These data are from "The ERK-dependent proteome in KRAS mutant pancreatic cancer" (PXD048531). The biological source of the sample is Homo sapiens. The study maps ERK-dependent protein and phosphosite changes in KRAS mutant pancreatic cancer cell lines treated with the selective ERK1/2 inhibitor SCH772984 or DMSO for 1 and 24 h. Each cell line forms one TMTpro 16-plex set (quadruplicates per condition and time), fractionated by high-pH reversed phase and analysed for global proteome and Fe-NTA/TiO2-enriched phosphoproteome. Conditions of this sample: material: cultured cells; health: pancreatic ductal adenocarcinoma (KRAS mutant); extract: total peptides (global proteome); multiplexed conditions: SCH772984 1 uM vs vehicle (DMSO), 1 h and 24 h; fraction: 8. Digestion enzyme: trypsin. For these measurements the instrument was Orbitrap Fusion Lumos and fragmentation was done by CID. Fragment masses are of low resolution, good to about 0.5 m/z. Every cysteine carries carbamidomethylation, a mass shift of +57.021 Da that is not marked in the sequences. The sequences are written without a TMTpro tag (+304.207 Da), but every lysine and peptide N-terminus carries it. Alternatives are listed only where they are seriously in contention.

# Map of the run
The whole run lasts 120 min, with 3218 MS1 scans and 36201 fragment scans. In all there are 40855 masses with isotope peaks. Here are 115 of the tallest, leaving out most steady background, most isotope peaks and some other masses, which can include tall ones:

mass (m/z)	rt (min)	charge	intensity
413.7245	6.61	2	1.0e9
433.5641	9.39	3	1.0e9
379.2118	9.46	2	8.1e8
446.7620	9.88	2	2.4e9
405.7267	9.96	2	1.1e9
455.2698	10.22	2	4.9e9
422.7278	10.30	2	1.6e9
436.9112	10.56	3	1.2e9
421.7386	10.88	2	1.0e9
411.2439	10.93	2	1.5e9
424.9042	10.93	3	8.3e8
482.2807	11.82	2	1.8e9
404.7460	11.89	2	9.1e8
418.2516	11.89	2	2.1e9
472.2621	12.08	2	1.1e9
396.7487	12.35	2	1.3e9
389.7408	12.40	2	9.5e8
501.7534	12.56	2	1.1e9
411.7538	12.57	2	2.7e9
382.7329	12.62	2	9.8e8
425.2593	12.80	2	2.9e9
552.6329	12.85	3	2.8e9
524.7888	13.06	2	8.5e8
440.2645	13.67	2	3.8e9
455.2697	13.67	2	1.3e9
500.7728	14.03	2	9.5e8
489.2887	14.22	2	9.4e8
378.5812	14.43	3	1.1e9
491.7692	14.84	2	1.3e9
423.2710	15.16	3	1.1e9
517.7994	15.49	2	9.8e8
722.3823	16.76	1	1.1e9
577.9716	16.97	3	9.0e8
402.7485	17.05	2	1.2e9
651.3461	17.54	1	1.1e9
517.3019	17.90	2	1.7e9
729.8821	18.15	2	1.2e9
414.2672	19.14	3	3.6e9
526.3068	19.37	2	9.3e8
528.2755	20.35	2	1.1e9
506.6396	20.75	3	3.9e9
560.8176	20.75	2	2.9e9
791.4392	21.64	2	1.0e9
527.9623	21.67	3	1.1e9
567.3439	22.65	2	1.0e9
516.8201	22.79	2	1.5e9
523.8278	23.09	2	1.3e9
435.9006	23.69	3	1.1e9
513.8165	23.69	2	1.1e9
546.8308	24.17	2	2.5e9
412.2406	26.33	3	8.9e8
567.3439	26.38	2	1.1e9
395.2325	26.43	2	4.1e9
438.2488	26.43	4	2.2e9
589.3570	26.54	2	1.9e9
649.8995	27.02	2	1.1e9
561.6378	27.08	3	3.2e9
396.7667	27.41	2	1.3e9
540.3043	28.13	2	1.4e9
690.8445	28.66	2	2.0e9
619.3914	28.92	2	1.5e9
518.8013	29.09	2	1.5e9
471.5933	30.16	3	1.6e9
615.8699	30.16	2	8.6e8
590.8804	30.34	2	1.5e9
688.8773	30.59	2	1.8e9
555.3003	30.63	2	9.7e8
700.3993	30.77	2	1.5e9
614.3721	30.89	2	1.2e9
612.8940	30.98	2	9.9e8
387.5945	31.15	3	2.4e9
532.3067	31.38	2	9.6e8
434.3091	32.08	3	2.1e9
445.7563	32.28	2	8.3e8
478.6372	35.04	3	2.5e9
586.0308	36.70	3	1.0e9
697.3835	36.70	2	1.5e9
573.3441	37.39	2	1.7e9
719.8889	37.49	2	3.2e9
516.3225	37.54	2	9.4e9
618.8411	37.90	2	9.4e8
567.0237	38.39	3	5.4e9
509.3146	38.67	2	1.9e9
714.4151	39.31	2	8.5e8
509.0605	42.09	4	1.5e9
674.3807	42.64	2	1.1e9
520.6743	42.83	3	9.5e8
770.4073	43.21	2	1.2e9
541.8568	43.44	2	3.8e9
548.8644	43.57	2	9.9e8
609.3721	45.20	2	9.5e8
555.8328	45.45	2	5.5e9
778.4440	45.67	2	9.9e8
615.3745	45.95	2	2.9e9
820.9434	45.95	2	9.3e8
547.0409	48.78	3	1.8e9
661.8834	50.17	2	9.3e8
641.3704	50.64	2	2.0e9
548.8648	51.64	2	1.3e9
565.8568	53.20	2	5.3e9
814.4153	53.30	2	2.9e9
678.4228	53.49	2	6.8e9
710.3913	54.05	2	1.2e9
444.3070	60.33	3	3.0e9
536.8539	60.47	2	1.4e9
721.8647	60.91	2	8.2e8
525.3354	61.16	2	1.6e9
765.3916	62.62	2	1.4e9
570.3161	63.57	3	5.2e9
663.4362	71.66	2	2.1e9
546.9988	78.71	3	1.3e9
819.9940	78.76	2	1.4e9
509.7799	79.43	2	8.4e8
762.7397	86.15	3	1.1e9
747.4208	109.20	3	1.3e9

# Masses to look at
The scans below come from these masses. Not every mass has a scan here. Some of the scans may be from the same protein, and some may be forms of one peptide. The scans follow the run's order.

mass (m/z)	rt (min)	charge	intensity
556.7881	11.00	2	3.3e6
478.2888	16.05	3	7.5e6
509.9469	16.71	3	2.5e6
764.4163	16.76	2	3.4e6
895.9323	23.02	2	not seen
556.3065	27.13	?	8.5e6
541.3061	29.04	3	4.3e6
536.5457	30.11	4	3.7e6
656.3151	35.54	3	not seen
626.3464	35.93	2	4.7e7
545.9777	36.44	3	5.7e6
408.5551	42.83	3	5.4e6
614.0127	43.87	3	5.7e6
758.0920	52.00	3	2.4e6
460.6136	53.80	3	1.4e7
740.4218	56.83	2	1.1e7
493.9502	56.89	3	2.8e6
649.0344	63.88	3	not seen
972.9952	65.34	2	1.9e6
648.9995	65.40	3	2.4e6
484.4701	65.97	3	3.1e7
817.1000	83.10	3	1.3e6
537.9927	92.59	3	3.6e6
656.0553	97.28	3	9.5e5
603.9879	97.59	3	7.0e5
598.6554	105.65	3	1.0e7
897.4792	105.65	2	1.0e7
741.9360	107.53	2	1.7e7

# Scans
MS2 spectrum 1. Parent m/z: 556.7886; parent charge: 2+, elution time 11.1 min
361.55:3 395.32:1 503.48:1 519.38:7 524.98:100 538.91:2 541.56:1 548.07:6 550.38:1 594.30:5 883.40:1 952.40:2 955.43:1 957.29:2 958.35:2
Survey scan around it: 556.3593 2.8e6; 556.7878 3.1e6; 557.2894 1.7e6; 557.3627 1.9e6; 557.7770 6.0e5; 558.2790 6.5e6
Candidate: VDNAM(ox)SR (prob. 60%) / something unlisted (prob. 40%)
Assigned peaks: y5 (594.30), b2 (519.38), precursor-H2O++ (548.07)

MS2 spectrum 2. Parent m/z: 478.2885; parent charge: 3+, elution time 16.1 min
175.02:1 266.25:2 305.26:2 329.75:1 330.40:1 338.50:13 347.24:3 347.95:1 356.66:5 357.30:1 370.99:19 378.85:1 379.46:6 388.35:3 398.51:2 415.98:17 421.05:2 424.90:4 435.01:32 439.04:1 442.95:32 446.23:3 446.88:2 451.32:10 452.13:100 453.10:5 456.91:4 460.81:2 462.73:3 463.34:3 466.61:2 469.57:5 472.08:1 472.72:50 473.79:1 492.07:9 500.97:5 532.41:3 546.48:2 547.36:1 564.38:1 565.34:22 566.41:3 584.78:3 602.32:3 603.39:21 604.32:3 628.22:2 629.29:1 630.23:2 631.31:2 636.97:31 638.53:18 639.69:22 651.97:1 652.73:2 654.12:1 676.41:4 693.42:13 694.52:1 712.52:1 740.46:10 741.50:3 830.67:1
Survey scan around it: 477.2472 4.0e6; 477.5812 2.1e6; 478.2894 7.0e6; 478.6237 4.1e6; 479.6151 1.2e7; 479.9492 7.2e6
Candidate: NIAHQNK (prob. 98%)
Assigned peaks: y1 (451.32), y2 (565.34), y3 (693.42), y3++ (347.24), y4++ (415.98), b2 (532.41), b3 (603.39), b4 (740.46), b4++ (370.99), b5++ (435.01), b6++ (492.07), y3-NH3 (676.41), y2 M+1 (566.41), b3 M+1 (604.32), y3 M+1 (694.52), b4 M+1 (741.50)

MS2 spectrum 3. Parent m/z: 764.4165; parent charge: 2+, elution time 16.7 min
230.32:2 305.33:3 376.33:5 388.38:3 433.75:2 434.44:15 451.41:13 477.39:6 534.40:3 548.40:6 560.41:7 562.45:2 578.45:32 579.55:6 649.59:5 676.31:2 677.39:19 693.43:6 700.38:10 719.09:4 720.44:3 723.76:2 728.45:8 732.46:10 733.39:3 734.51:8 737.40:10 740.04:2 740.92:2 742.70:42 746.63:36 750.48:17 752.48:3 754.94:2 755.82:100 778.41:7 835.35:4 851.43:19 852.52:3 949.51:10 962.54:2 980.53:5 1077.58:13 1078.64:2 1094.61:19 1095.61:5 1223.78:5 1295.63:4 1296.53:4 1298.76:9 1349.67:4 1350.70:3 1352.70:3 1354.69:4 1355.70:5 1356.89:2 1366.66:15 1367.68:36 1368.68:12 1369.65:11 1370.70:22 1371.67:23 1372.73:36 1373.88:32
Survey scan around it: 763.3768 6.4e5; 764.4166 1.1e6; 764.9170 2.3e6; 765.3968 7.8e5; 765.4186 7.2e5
Candidate: ENETGNQK (prob. 99%)
Assigned peaks: y1 (451.41), y3 (693.43), y4 (750.48), y5 (851.43), y6 (980.53), y7 (1094.61), b2 (548.40), b3 (677.39), b4 (778.41), b5 (835.35), b6 (949.51), b7 (1077.58), y2-NH3 (562.45), y4-H2O (732.46), y6-H2O (962.54), b1 or y1-NH3 (434.44), precursor-H2O++ (755.82), y5 M+1 (852.52), b7 M+1 (1078.64), y7 M+1 (1095.61)

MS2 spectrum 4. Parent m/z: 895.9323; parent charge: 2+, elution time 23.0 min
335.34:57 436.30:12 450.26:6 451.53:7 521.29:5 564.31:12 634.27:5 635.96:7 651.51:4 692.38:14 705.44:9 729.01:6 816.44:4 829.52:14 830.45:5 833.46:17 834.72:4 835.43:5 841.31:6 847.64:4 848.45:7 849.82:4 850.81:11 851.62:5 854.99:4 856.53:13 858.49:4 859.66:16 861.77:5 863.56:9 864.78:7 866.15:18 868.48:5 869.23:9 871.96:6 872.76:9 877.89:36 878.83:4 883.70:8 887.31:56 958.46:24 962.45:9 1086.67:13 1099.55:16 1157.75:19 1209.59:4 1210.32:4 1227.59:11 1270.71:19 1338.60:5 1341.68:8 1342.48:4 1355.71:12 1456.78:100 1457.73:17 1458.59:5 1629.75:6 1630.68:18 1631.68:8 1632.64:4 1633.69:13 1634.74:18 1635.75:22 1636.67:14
Candidate: MQQHEQALADCR (prob. 99%)
Assigned peaks: y2 (335.34), y3 (450.26), y4 (521.29), y5 (634.27), y6 (705.44), y7 (833.46), y8 (962.45), y9 (1099.55), y10 (1227.59), y11 (1355.71), b1 (436.30), b2 (564.31), b3 (692.38), b4 (829.52), b5 (958.46), b6 (1086.67), b7 (1157.75), b8 (1270.71), b8++ (635.96), b9 (1341.68), b10 (1456.78), b10++ (729.01), y7-NH3 (816.44), y10-H2O (1209.59), y11-NH3 (1338.60), precursor-H2O++ (887.31), b4 M+1 (830.45), b9 M+1 (1342.48), b10 M+1 (1457.73)

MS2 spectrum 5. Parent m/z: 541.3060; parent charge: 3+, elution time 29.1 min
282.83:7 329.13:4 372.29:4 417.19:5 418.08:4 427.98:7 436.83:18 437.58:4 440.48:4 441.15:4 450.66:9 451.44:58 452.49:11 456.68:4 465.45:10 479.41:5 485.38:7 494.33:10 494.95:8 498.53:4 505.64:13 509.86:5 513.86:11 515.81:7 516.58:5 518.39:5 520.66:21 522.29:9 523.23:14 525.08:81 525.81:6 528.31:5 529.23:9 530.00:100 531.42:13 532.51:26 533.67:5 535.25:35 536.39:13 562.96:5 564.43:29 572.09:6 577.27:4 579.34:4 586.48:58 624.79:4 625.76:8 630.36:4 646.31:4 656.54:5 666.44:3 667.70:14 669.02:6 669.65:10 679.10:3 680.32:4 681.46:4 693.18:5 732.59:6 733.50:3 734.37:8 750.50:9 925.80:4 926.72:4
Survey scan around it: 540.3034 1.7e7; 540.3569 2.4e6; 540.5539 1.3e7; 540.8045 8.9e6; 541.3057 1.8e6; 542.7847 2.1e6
Candidate: HVDSEGEIK (prob. 99%)
Assigned peaks: y1 (451.44), y2 (564.43), y4 (750.50), y5++ (440.48), b3 (656.54), b4++ (372.29), b5++ (436.83), b6++ (465.45), b7++ (530.00), b8++ (586.48), y7-H2O++ (532.51), b2-H2O (523.23), precursor-H2O+++ (535.25), y1 M+1 (452.49)

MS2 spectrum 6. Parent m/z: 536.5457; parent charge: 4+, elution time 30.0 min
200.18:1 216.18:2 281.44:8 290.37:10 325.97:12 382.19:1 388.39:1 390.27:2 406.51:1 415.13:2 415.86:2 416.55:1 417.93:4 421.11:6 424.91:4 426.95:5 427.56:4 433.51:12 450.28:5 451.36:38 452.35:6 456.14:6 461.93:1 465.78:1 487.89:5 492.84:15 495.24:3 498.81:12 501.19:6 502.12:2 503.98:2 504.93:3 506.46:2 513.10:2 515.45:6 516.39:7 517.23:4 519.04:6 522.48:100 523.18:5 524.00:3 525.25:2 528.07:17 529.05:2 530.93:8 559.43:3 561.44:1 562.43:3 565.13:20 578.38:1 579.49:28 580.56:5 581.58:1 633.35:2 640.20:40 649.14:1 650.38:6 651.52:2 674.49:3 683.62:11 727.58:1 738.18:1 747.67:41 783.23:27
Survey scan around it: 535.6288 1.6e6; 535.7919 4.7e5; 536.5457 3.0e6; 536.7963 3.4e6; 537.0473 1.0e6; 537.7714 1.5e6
Candidate: M(ox)RPGVACSVSQAQK (prob. 98%)
Assigned peaks: y1 (451.36), y2 (579.49), y2++ (290.37), y3 (650.38), y3++ (325.97), b9++ (640.20), b10++ (683.62), b11++ (747.67), b12++ (783.23), y2-NH3 (562.43), y5++ or y1-H2O (433.51), y2 M+1 (580.56), y3 M+1 (651.52)

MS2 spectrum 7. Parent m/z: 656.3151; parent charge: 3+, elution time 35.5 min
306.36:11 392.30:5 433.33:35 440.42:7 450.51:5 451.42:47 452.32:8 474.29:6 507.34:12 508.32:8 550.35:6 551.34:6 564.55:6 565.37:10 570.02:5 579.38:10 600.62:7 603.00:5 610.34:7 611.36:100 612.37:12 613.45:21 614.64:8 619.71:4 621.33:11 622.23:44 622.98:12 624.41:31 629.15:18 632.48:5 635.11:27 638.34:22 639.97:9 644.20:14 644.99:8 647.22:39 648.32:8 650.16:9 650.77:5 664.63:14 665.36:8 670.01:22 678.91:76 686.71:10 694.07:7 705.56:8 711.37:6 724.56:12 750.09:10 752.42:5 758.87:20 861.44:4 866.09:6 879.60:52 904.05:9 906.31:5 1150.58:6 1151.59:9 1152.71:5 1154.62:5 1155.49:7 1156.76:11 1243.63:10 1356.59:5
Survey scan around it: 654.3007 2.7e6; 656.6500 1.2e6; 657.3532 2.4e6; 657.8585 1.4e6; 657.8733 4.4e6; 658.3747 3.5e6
Candidate: SSADSNM(ox)DDICK (prob. 99%)
Assigned peaks: y1 (451.42), y2 (611.36), y2++ (306.36), y3 (724.56), y6++ (551.34), b1 (392.30), b3 (550.35), b4 (665.36), b5 (752.42), b7++ (507.34), b9 (1243.63), b9++ (622.23), b10 (1356.59), b10++ (678.91), b11++ (758.87), y1-H2O (433.33), b9-H2O++ (613.45), b10-H2O++ (670.01), b11-H2O++ (750.09), y1 M+1 (452.32), y2 M+1 (612.37)

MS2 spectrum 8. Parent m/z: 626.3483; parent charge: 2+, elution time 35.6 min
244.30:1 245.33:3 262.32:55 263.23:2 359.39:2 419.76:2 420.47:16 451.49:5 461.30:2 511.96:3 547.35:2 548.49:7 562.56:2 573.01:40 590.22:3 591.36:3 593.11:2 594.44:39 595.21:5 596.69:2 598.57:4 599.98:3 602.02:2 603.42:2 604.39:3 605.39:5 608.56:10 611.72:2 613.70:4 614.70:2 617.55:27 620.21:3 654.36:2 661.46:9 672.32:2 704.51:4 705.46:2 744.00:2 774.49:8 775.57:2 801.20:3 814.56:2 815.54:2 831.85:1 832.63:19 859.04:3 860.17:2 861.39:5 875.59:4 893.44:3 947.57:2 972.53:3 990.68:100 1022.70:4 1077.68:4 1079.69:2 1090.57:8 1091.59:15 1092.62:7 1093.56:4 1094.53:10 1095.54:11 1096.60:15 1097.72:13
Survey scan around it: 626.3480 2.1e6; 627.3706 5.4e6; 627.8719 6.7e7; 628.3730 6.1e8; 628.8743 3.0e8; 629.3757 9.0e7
Candidate: DQILTDSR (prob. 99%)
Assigned peaks: y2 (262.32), y5 (591.36), y6 (704.51), y7 (832.63), b1 (420.47), b2 (548.49), b3 (661.46), b4 (774.49), b5 (875.59), b6 (990.68), b7 (1077.68), y2-NH3 (245.33), y3-H2O (359.39), y7-H2O (814.56), y7-NH3 (815.54), precursor-H2O++ (617.55), y6 M+1 (705.46), b4 M+1 (775.57)

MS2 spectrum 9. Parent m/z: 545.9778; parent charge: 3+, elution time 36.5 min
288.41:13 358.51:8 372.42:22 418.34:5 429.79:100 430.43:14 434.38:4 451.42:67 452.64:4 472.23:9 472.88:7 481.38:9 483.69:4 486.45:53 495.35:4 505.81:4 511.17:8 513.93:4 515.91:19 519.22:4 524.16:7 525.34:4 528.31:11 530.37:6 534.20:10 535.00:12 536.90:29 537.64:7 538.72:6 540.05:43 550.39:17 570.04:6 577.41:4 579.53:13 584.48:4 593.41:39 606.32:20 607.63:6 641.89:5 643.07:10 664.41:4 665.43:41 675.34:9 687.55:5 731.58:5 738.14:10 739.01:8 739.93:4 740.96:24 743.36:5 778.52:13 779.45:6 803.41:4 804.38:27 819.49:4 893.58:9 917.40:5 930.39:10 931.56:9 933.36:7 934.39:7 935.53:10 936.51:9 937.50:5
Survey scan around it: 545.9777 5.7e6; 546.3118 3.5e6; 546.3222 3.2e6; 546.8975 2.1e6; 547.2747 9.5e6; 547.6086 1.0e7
Candidate: ETAHDLDVK (prob. 99%)
Assigned peaks: y1 (451.42), y2 (550.39), y3 (665.43), y4 (778.52), y5 (893.58), y6++ (515.91), b3 (606.32), b4 (743.36), b4++ (372.42), b5++ (429.79), b6++ (486.45), b8++ (593.41), b7-H2O++ (535.00), precursor-H2O+++ (540.05), y4 M+1 (779.45)

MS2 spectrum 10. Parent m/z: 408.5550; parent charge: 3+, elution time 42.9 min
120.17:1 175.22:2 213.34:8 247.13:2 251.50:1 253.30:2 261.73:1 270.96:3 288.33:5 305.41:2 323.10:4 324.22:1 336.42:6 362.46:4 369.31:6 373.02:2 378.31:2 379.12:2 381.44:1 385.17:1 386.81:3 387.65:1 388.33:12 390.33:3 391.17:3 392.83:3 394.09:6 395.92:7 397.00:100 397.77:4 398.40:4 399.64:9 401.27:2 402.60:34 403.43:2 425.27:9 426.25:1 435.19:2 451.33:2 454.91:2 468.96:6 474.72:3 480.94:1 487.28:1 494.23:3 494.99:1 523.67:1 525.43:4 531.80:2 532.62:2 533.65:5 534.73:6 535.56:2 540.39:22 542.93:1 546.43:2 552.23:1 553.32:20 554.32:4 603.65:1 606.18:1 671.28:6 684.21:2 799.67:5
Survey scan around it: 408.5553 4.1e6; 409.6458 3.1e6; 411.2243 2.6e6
Candidate: TFMDHLR (prob. 95%)
Assigned peaks: y1 (175.22), y2 (288.33), y3 (425.27), y3++ (213.34), y4 (540.39), y4++ (270.96), y5 (671.28), y5++ (336.42), b2 (553.32), b5++ (468.96), precursor-H2O+++ (402.60), y3 M+1 (426.25), b2 M+1 (554.32)

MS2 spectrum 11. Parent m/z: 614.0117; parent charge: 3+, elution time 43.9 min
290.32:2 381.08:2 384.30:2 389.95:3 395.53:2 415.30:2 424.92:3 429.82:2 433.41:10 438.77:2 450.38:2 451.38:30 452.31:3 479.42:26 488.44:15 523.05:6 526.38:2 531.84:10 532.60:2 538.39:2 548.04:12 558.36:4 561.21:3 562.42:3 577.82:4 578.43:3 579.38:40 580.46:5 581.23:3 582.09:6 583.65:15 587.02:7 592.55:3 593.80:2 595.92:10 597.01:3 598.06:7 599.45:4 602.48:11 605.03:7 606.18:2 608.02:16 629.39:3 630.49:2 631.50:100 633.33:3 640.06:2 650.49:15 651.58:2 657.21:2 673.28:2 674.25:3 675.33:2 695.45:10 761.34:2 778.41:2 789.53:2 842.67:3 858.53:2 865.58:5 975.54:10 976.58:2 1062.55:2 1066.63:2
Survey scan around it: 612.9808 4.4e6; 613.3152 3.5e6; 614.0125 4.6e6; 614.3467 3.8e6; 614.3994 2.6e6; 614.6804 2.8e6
Against scan 6, the neutral mass is about 303.14 Da lighter. The peaks in common include that scan's y1, y2, y2++ and y3. Moved by the same mass, divided by the ion's charge: that scan's b9++ to 488.44 (b7++ here), b10++ to 531.84 (b8++ here), b11++ to 595.92 (b9++ here), b12++ to 631.50 (b10++ here).
Candidate: PGVACSVSQAQK (prob. 99%)
Assigned peaks: y1 (451.38), y2 (579.38), y2++ (290.32), y3 (650.49), y4 (778.41), y5 (865.58), b3 (558.36), b4 (629.39), b5 (789.53), b7 (975.54), b7++ (488.44), b8 (1062.55), b8++ (531.84), b9++ (595.92), b10++ (631.50), b11++ (695.45), y2-NH3 (562.42), b7-H2O++ (479.42), y5++ or y1-H2O (433.41), precursor-H2O+++ (608.02), y1 M+1 (452.31), y2 M+1 (580.46), y3 M+1 (651.58), b7 M+1 (976.58)

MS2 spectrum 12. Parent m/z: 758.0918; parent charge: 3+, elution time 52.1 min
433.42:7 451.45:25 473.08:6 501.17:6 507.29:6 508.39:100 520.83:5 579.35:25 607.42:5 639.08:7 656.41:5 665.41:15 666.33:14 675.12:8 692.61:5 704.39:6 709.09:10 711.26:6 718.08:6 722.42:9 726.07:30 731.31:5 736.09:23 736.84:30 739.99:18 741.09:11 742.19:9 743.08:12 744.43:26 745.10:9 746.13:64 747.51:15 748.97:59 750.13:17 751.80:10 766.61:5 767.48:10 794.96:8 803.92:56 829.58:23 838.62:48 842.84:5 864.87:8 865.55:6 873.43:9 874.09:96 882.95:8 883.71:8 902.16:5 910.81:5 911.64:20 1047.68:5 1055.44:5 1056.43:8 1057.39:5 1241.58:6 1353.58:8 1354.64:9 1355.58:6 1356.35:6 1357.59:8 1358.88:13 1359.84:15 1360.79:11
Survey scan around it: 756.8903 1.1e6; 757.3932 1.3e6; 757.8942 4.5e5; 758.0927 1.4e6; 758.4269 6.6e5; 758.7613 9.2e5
Candidate: QPSLVATGSTTSATSAGK (prob. 98%)
Assigned peaks: y1 (451.45), y2 (508.39), y3 (579.35), y5 (767.48), y6 (838.62), y13++ (722.42), b5 (829.58), b12++ (718.08), b14++ (803.92), b16++ (882.95), b11-H2O++ (665.41), b12-H2O++ (709.09), b13-H2O++ (744.43), b14-H2O++ (794.96), b16-H2O++ (874.09), b17++ or y17-H2O++ (911.64)

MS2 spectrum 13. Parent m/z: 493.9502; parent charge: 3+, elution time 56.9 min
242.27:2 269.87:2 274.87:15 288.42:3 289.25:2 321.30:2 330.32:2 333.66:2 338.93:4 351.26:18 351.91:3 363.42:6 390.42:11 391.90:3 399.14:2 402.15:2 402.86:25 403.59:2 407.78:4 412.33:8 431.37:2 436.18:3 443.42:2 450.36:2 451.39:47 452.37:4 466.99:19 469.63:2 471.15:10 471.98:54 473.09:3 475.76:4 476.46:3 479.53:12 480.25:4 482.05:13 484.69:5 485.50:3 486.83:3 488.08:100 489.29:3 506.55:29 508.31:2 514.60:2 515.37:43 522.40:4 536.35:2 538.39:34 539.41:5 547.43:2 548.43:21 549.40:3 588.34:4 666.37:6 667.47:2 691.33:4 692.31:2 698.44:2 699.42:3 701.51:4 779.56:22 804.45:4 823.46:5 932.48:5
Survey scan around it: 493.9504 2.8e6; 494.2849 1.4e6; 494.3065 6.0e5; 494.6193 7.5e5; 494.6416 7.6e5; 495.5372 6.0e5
Candidate: TMEIYSK (prob. 98%)
Assigned peaks: y1 (451.39), y2 (538.39), y3 (701.51), y3++ (351.26), y4++ (407.78), b3 (666.37), b4 (779.56), b4++ (390.42), b5++ (471.98), b6++ (515.37), b6-H2O++ (506.55), precursor-H2O+++ (488.08), y1 M+1 (452.37), y2 M+1 (539.41), b3 M+1 (667.47)

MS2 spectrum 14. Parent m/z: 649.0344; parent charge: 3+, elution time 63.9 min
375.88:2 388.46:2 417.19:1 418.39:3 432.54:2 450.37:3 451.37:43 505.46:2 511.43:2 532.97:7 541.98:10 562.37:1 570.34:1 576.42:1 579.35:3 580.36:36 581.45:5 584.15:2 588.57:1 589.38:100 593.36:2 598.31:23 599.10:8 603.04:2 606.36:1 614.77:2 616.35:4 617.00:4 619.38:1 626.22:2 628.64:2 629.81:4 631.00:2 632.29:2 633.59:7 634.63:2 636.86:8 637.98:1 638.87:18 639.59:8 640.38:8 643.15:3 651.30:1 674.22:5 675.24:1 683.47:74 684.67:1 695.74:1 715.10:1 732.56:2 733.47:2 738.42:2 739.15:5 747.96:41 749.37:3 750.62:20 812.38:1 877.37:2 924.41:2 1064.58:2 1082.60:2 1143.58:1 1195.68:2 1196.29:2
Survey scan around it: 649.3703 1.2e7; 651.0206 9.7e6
Candidate: LSTGCTGTLVAEK (prob. 99%)
Assigned peaks: y1 (451.37), y2 (580.36), y4 (750.62), y4++ (375.88), b1 (418.39), b2 (505.46), b8 (1082.60), b8++ (541.98), b9 (1195.68), b9++ (598.31), b11++ (683.47), b12++ (747.96), y4-H2O (732.56), b8-H2O (1064.58), b8-H2O++ (532.97), b9-H2O++ (589.38), b10-H2O++ (638.87), y2 M+1 (581.45)

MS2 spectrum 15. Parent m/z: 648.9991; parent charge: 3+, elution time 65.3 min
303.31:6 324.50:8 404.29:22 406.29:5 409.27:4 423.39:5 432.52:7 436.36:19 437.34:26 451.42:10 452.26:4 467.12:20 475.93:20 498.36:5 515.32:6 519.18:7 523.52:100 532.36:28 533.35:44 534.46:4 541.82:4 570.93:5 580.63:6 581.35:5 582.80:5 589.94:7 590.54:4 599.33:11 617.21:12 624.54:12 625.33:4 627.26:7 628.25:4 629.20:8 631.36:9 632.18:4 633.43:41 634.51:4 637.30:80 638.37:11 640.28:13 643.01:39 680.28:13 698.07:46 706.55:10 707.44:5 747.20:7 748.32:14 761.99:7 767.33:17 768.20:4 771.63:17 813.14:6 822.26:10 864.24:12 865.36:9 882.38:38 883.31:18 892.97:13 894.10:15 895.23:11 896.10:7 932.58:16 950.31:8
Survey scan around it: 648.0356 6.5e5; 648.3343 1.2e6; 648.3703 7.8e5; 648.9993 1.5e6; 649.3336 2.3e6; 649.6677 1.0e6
Candidate: TLQTDSIDSFETQR (prob. 99%)
Assigned peaks: y2 (303.31), y3 (404.29), y4 (533.35), y5 (680.28), y6 (767.33), y7 (882.38), y8++ (498.36), y9++ (541.82), y10++ (599.33), b1 (406.29), b2 (519.18), b4 (748.32), b7++ (532.36), b8++ (589.94), b9++ (633.43), b11++ (771.63), b12++ (822.26), y4-H2O (515.32), b6-H2O (932.58), b7-H2O++ (523.52), b9-H2O++ (624.54), b10-H2O++ (698.07), precursor-H2O+++ (643.01), y4 M+1 (534.46), y6 M+1 (768.20), y7 M+1 (883.31)

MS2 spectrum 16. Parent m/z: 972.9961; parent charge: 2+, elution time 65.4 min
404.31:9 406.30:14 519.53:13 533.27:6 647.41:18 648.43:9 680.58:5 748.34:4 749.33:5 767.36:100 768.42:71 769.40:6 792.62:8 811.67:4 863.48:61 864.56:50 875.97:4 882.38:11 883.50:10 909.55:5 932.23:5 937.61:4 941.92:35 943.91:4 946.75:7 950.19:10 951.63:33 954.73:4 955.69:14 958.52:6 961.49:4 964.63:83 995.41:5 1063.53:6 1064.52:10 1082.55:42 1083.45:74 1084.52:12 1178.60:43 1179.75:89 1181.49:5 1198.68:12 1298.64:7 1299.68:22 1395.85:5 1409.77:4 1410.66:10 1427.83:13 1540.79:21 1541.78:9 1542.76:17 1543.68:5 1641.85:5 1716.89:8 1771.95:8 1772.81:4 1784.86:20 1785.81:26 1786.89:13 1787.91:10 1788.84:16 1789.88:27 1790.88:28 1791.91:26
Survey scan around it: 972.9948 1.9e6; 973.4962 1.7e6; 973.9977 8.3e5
The same neutral mass as scan 15, in a different charge state and at about the same time. The peaks in common include scan 15's b1, b2, b4, y3, y4, y6 and y7.
Candidate: TLQTDSIDSFETQR (prob. 99%)
Assigned peaks: y3 (404.31), y4 (533.27), y6 (767.36), y7 (882.38), y8 (995.41), y9 (1082.55), y11 (1298.64), b1 (406.30), b2 (519.53), b3 (647.41), b4 (748.34), b5 (863.48), b7 (1063.53), b8 (1178.60), b11 (1541.78), y6-H2O (749.33), y9-H2O (1064.52), b3 M+1 (648.43)

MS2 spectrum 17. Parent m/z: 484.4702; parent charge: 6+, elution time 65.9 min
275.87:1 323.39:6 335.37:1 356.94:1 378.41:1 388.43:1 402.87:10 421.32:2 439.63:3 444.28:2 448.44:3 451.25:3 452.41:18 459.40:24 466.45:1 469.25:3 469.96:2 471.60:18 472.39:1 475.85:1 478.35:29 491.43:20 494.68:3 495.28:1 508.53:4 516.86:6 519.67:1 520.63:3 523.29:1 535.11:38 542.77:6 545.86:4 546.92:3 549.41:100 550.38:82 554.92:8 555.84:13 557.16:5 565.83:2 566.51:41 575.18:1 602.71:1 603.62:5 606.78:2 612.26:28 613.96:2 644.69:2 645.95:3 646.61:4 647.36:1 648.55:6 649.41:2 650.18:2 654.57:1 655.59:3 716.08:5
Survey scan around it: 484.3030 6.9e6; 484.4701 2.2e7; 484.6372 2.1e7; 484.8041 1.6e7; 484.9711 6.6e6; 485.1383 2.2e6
Candidate: none found

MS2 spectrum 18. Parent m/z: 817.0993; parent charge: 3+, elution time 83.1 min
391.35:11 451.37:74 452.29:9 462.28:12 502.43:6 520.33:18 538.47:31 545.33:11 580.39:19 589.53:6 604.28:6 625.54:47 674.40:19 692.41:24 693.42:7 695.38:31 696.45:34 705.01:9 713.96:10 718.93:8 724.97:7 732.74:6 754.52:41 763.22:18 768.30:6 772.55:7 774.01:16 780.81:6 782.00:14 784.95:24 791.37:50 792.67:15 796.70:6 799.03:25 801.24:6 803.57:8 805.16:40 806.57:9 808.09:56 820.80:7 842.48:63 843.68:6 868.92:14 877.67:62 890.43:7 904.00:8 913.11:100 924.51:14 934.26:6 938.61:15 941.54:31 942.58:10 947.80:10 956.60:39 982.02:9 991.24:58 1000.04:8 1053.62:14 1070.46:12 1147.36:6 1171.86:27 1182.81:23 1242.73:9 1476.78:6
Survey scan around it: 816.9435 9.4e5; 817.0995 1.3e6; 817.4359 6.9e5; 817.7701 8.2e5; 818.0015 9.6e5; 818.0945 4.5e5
Candidate: SQPCLTSFNSVDIASSK (prob. 99%)
Assigned peaks: y1 (451.37), y2 (538.47), y3 (625.54), y4 (696.45), y6 (924.51), b2 (520.33), b5 (890.43), b10++ (713.96), b12++ (820.80), b13++ (877.67), b14++ (913.11), b15++ (956.60), b16++ (1000.04), b2-H2O (502.43), b10-H2O++ (705.01), b11-H2O++ (754.52), b14-H2O++ (904.00), b15-H2O++ (947.80), b16-H2O++ (991.24), a3 (589.53), y1 M+1 (452.29)

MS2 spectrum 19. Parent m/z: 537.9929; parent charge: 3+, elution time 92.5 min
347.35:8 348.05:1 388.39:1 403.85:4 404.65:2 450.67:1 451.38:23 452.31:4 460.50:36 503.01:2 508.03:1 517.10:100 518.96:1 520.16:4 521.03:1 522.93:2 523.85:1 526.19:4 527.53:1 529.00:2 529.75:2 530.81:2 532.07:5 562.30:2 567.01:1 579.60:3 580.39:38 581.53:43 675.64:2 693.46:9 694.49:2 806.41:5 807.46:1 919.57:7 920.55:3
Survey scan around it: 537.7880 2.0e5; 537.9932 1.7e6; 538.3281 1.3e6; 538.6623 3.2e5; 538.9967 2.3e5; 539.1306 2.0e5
Candidate: CIDILIEK (prob. 80%) / something unlisted (prob. 20%)
Assigned peaks: y1 (451.38), y2 (580.39), y3 (693.46), b4 (806.41), b6++ (517.10), b7++ (581.53), y3++ or b3++ (347.35), y5++ or b5++ (460.50), precursor-H2O+++ (532.07), y1 M+1 (452.31), y3 M+1 (694.49), b4 M+1 (807.46)

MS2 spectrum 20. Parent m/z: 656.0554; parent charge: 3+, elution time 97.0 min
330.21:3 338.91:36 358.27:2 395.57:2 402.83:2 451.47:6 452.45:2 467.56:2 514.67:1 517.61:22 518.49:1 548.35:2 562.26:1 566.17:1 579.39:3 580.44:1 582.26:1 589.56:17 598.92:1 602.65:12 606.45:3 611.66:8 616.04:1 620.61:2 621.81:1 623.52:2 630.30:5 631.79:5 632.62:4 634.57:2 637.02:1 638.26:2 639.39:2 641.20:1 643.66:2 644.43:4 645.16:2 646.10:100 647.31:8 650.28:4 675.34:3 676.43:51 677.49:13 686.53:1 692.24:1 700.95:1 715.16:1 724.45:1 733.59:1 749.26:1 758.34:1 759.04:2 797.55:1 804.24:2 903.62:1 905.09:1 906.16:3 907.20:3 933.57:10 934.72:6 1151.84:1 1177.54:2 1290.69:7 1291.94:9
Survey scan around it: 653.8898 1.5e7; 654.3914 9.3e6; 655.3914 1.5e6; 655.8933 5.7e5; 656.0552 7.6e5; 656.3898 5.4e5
Candidate: LSAEVEPFIPQK (prob. 99%)
Assigned peaks: y1 (451.47), y2 (579.39), y3 (676.43), y3++ (338.91), y6++ (517.61), b6 (933.57), b8++ (589.56), b9 (1290.69), b9++ (646.10), precursor-H2O+++ (650.28), y1 M+1 (452.45), y2 M+1 (580.44), y3 M+1 (677.49), b6 M+1 (934.72)

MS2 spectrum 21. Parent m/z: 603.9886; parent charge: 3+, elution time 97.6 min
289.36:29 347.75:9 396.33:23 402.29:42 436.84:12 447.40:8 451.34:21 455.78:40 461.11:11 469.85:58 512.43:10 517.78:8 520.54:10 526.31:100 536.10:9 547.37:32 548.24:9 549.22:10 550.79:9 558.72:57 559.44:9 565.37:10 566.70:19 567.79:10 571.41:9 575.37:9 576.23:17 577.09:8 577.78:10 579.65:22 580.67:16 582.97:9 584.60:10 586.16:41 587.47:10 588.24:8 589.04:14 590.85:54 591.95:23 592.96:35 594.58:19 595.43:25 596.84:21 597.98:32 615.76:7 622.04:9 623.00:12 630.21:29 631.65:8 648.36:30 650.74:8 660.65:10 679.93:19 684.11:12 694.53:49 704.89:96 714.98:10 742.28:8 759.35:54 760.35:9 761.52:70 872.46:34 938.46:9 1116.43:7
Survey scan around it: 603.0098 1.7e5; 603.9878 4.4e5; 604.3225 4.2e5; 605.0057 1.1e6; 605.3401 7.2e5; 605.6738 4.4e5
Candidate: QM(ox)NPFIEDILNR (prob. 99%)
Assigned peaks: y2 (289.36), y3 (402.29), y5 (630.21), y6 (759.35), y7 (872.46), y7++ (436.84), y9 (1116.43), y9++ (558.72), y10++ (615.76), b3 (694.53), b5 (938.46), b6++ (526.31), b7++ (590.85), b8++ (648.36), b9++ (704.89), b10++ (761.52), precursor-H2O+++ (597.98), y6 M+1 (760.35)

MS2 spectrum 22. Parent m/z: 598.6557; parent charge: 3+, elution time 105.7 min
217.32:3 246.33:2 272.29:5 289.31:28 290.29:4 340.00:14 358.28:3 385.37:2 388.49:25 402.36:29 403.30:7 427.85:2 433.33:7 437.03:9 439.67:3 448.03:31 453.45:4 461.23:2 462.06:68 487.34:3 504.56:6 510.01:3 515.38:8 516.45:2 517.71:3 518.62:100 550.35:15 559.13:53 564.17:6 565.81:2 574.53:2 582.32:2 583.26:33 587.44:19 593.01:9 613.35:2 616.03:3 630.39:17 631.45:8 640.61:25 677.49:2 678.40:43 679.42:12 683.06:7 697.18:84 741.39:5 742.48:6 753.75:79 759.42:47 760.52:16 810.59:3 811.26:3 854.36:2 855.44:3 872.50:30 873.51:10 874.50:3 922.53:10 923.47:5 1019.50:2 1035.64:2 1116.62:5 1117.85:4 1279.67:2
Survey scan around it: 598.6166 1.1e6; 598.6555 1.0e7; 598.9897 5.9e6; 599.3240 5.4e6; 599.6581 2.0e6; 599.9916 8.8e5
Against scan 21, this peptide measures about 16.00 Da lighter. Recurring here: that scan's y3, y5, y6, y7, y7++, y9, y9++ and y10++. Shifted by that mass, divided by the ion's charge: scan 21's b3 to 678.40, b5 to 922.53, b6++ to 518.62, b7++ to 583.26, b8++ to 640.61.
Candidate: QMNPFIEDILNR (prob. 99%)
Assigned peaks: y2 (289.31), y3 (402.36), y4 (515.38), y5 (630.39), y6 (759.42), y7 (872.50), y7++ (437.03), y8 (1019.50), y9 (1116.62), y9++ (559.13), y10++ (616.03), b1 (433.33), b3 (678.40), b3++ (340.00), b4++ (388.49), b5 (922.53), b5++ (462.06), b6 (1035.64), b6++ (518.62), b7++ (583.26), b8 (1279.67), b8++ (640.61), b9++ (697.18), b10++ (753.75), b11++ (810.59), y5-NH3 (613.35), y6-H2O (741.39), precursor-H2O+++ (593.01), y3 M+1 (403.30), y4 M+1 (516.45), b3 M+1 (679.42), y6 M+1 (760.52), y7 M+1 (873.51), b5 M+1 (923.47)

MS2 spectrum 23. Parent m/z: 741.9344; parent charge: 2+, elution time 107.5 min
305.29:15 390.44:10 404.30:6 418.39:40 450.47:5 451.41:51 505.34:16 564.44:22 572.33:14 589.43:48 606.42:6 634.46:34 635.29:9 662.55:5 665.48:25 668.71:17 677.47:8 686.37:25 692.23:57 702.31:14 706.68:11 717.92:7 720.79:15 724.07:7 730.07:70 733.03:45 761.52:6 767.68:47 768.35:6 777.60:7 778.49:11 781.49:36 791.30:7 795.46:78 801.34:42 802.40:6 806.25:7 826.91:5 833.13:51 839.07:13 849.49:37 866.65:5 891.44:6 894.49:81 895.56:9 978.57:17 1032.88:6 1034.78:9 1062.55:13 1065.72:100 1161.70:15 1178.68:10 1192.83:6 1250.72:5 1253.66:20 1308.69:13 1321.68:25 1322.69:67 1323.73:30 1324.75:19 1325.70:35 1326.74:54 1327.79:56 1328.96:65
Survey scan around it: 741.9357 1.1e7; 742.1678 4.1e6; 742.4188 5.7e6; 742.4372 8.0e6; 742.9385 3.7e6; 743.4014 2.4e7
Candidate: LSEFIPAVFR (prob. 99%)
Assigned peaks: y5 (589.43), y7 (849.49), y8 (978.57), y9 (1065.72), b1 (418.39), b2 (505.34), b3 (634.46), b4 (781.49), b5 (894.49), b7 (1062.55), b8 (1161.70), b9 (1308.69), y2-NH3 (305.29), y3-NH3 (404.30), y5-NH3 (572.33), a1 (390.44), a3 (606.42), a5 (866.65), precursor-H2O++ (733.03), b3 M+1 (635.29), b5 M+1 (895.56)

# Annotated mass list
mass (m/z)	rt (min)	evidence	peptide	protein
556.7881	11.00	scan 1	VDNAM(ox)SR (uncertain)	RB1, if the peptide is right
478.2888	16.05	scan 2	NIAHQNK	HDAC6
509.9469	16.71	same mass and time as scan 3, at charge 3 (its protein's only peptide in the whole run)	ENETGNQK	DNAJC14 (rests on one peptide)
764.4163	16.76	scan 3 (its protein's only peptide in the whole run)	ENETGNQK	DNAJC14 (rests on one peptide)
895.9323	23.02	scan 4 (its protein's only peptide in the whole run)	MQQHEQALADCR	STUB1 (rests on one peptide)
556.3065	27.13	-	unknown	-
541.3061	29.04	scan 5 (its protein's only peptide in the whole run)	HVDSEGEIK	HLCS (rests on one peptide)
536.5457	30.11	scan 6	M(ox)RPGVACSVSQAQK	RPL9
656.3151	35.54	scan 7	SSADSNM(ox)DDICK	WASHC5
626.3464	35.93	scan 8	DQILTDSR	WASHC5
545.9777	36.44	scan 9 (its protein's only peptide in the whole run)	ETAHDLDVK	RIPK4 (rests on one peptide)
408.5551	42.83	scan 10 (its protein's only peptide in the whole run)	TFMDHLR	UBR2 (rests on one peptide)
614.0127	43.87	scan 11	PGVACSVSQAQK	RPL9
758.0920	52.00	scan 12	QPSLVATGSTTSATSAGK	SECISBP2L
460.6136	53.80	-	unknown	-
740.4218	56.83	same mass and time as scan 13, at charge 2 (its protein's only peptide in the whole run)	TMEIYSK	RFC2 (rests on one peptide)
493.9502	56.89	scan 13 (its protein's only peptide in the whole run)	TMEIYSK	RFC2 (rests on one peptide)
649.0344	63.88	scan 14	LSTGCTGTLVAEK	PRSS23
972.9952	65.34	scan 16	TLQTDSIDSFETQR	RB1
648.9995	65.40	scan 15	TLQTDSIDSFETQR	RB1
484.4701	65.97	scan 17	unknown	-
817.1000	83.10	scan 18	SQPCLTSFNSVDIASSK	SECISBP2L
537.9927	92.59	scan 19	CIDILIEK (uncertain)	-
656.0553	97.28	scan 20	LSAEVEPFIPQK	SECISBP2L
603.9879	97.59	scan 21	QM(ox)NPFIEDILNR	XPOT
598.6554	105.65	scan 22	QMNPFIEDILNR	XPOT
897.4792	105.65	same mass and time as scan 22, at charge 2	QMNPFIEDILNR	XPOT
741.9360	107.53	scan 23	LSEFIPAVFR	WASHC5

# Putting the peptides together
- Scans 6 and 11: 2 peptides of Large ribosomal subunit protein uL6 (RPL9, P32969). These scans cover residues 128-141 of its 192 residues.
- Scans 7, 8 and 23: 3 peptides of WASH complex subunit 5 (WASHC5, Q12768). These scans cover residues 32-41, 177-188 and 397-404 of its 1159 residues.
- Scans 12, 18 and 20: 3 peptides of Selenocysteine insertion sequence-binding protein 2-like (SECISBP2L, Q93073). These scans cover residues 12-23, 541-557 and 920-937 of its 1101 residues.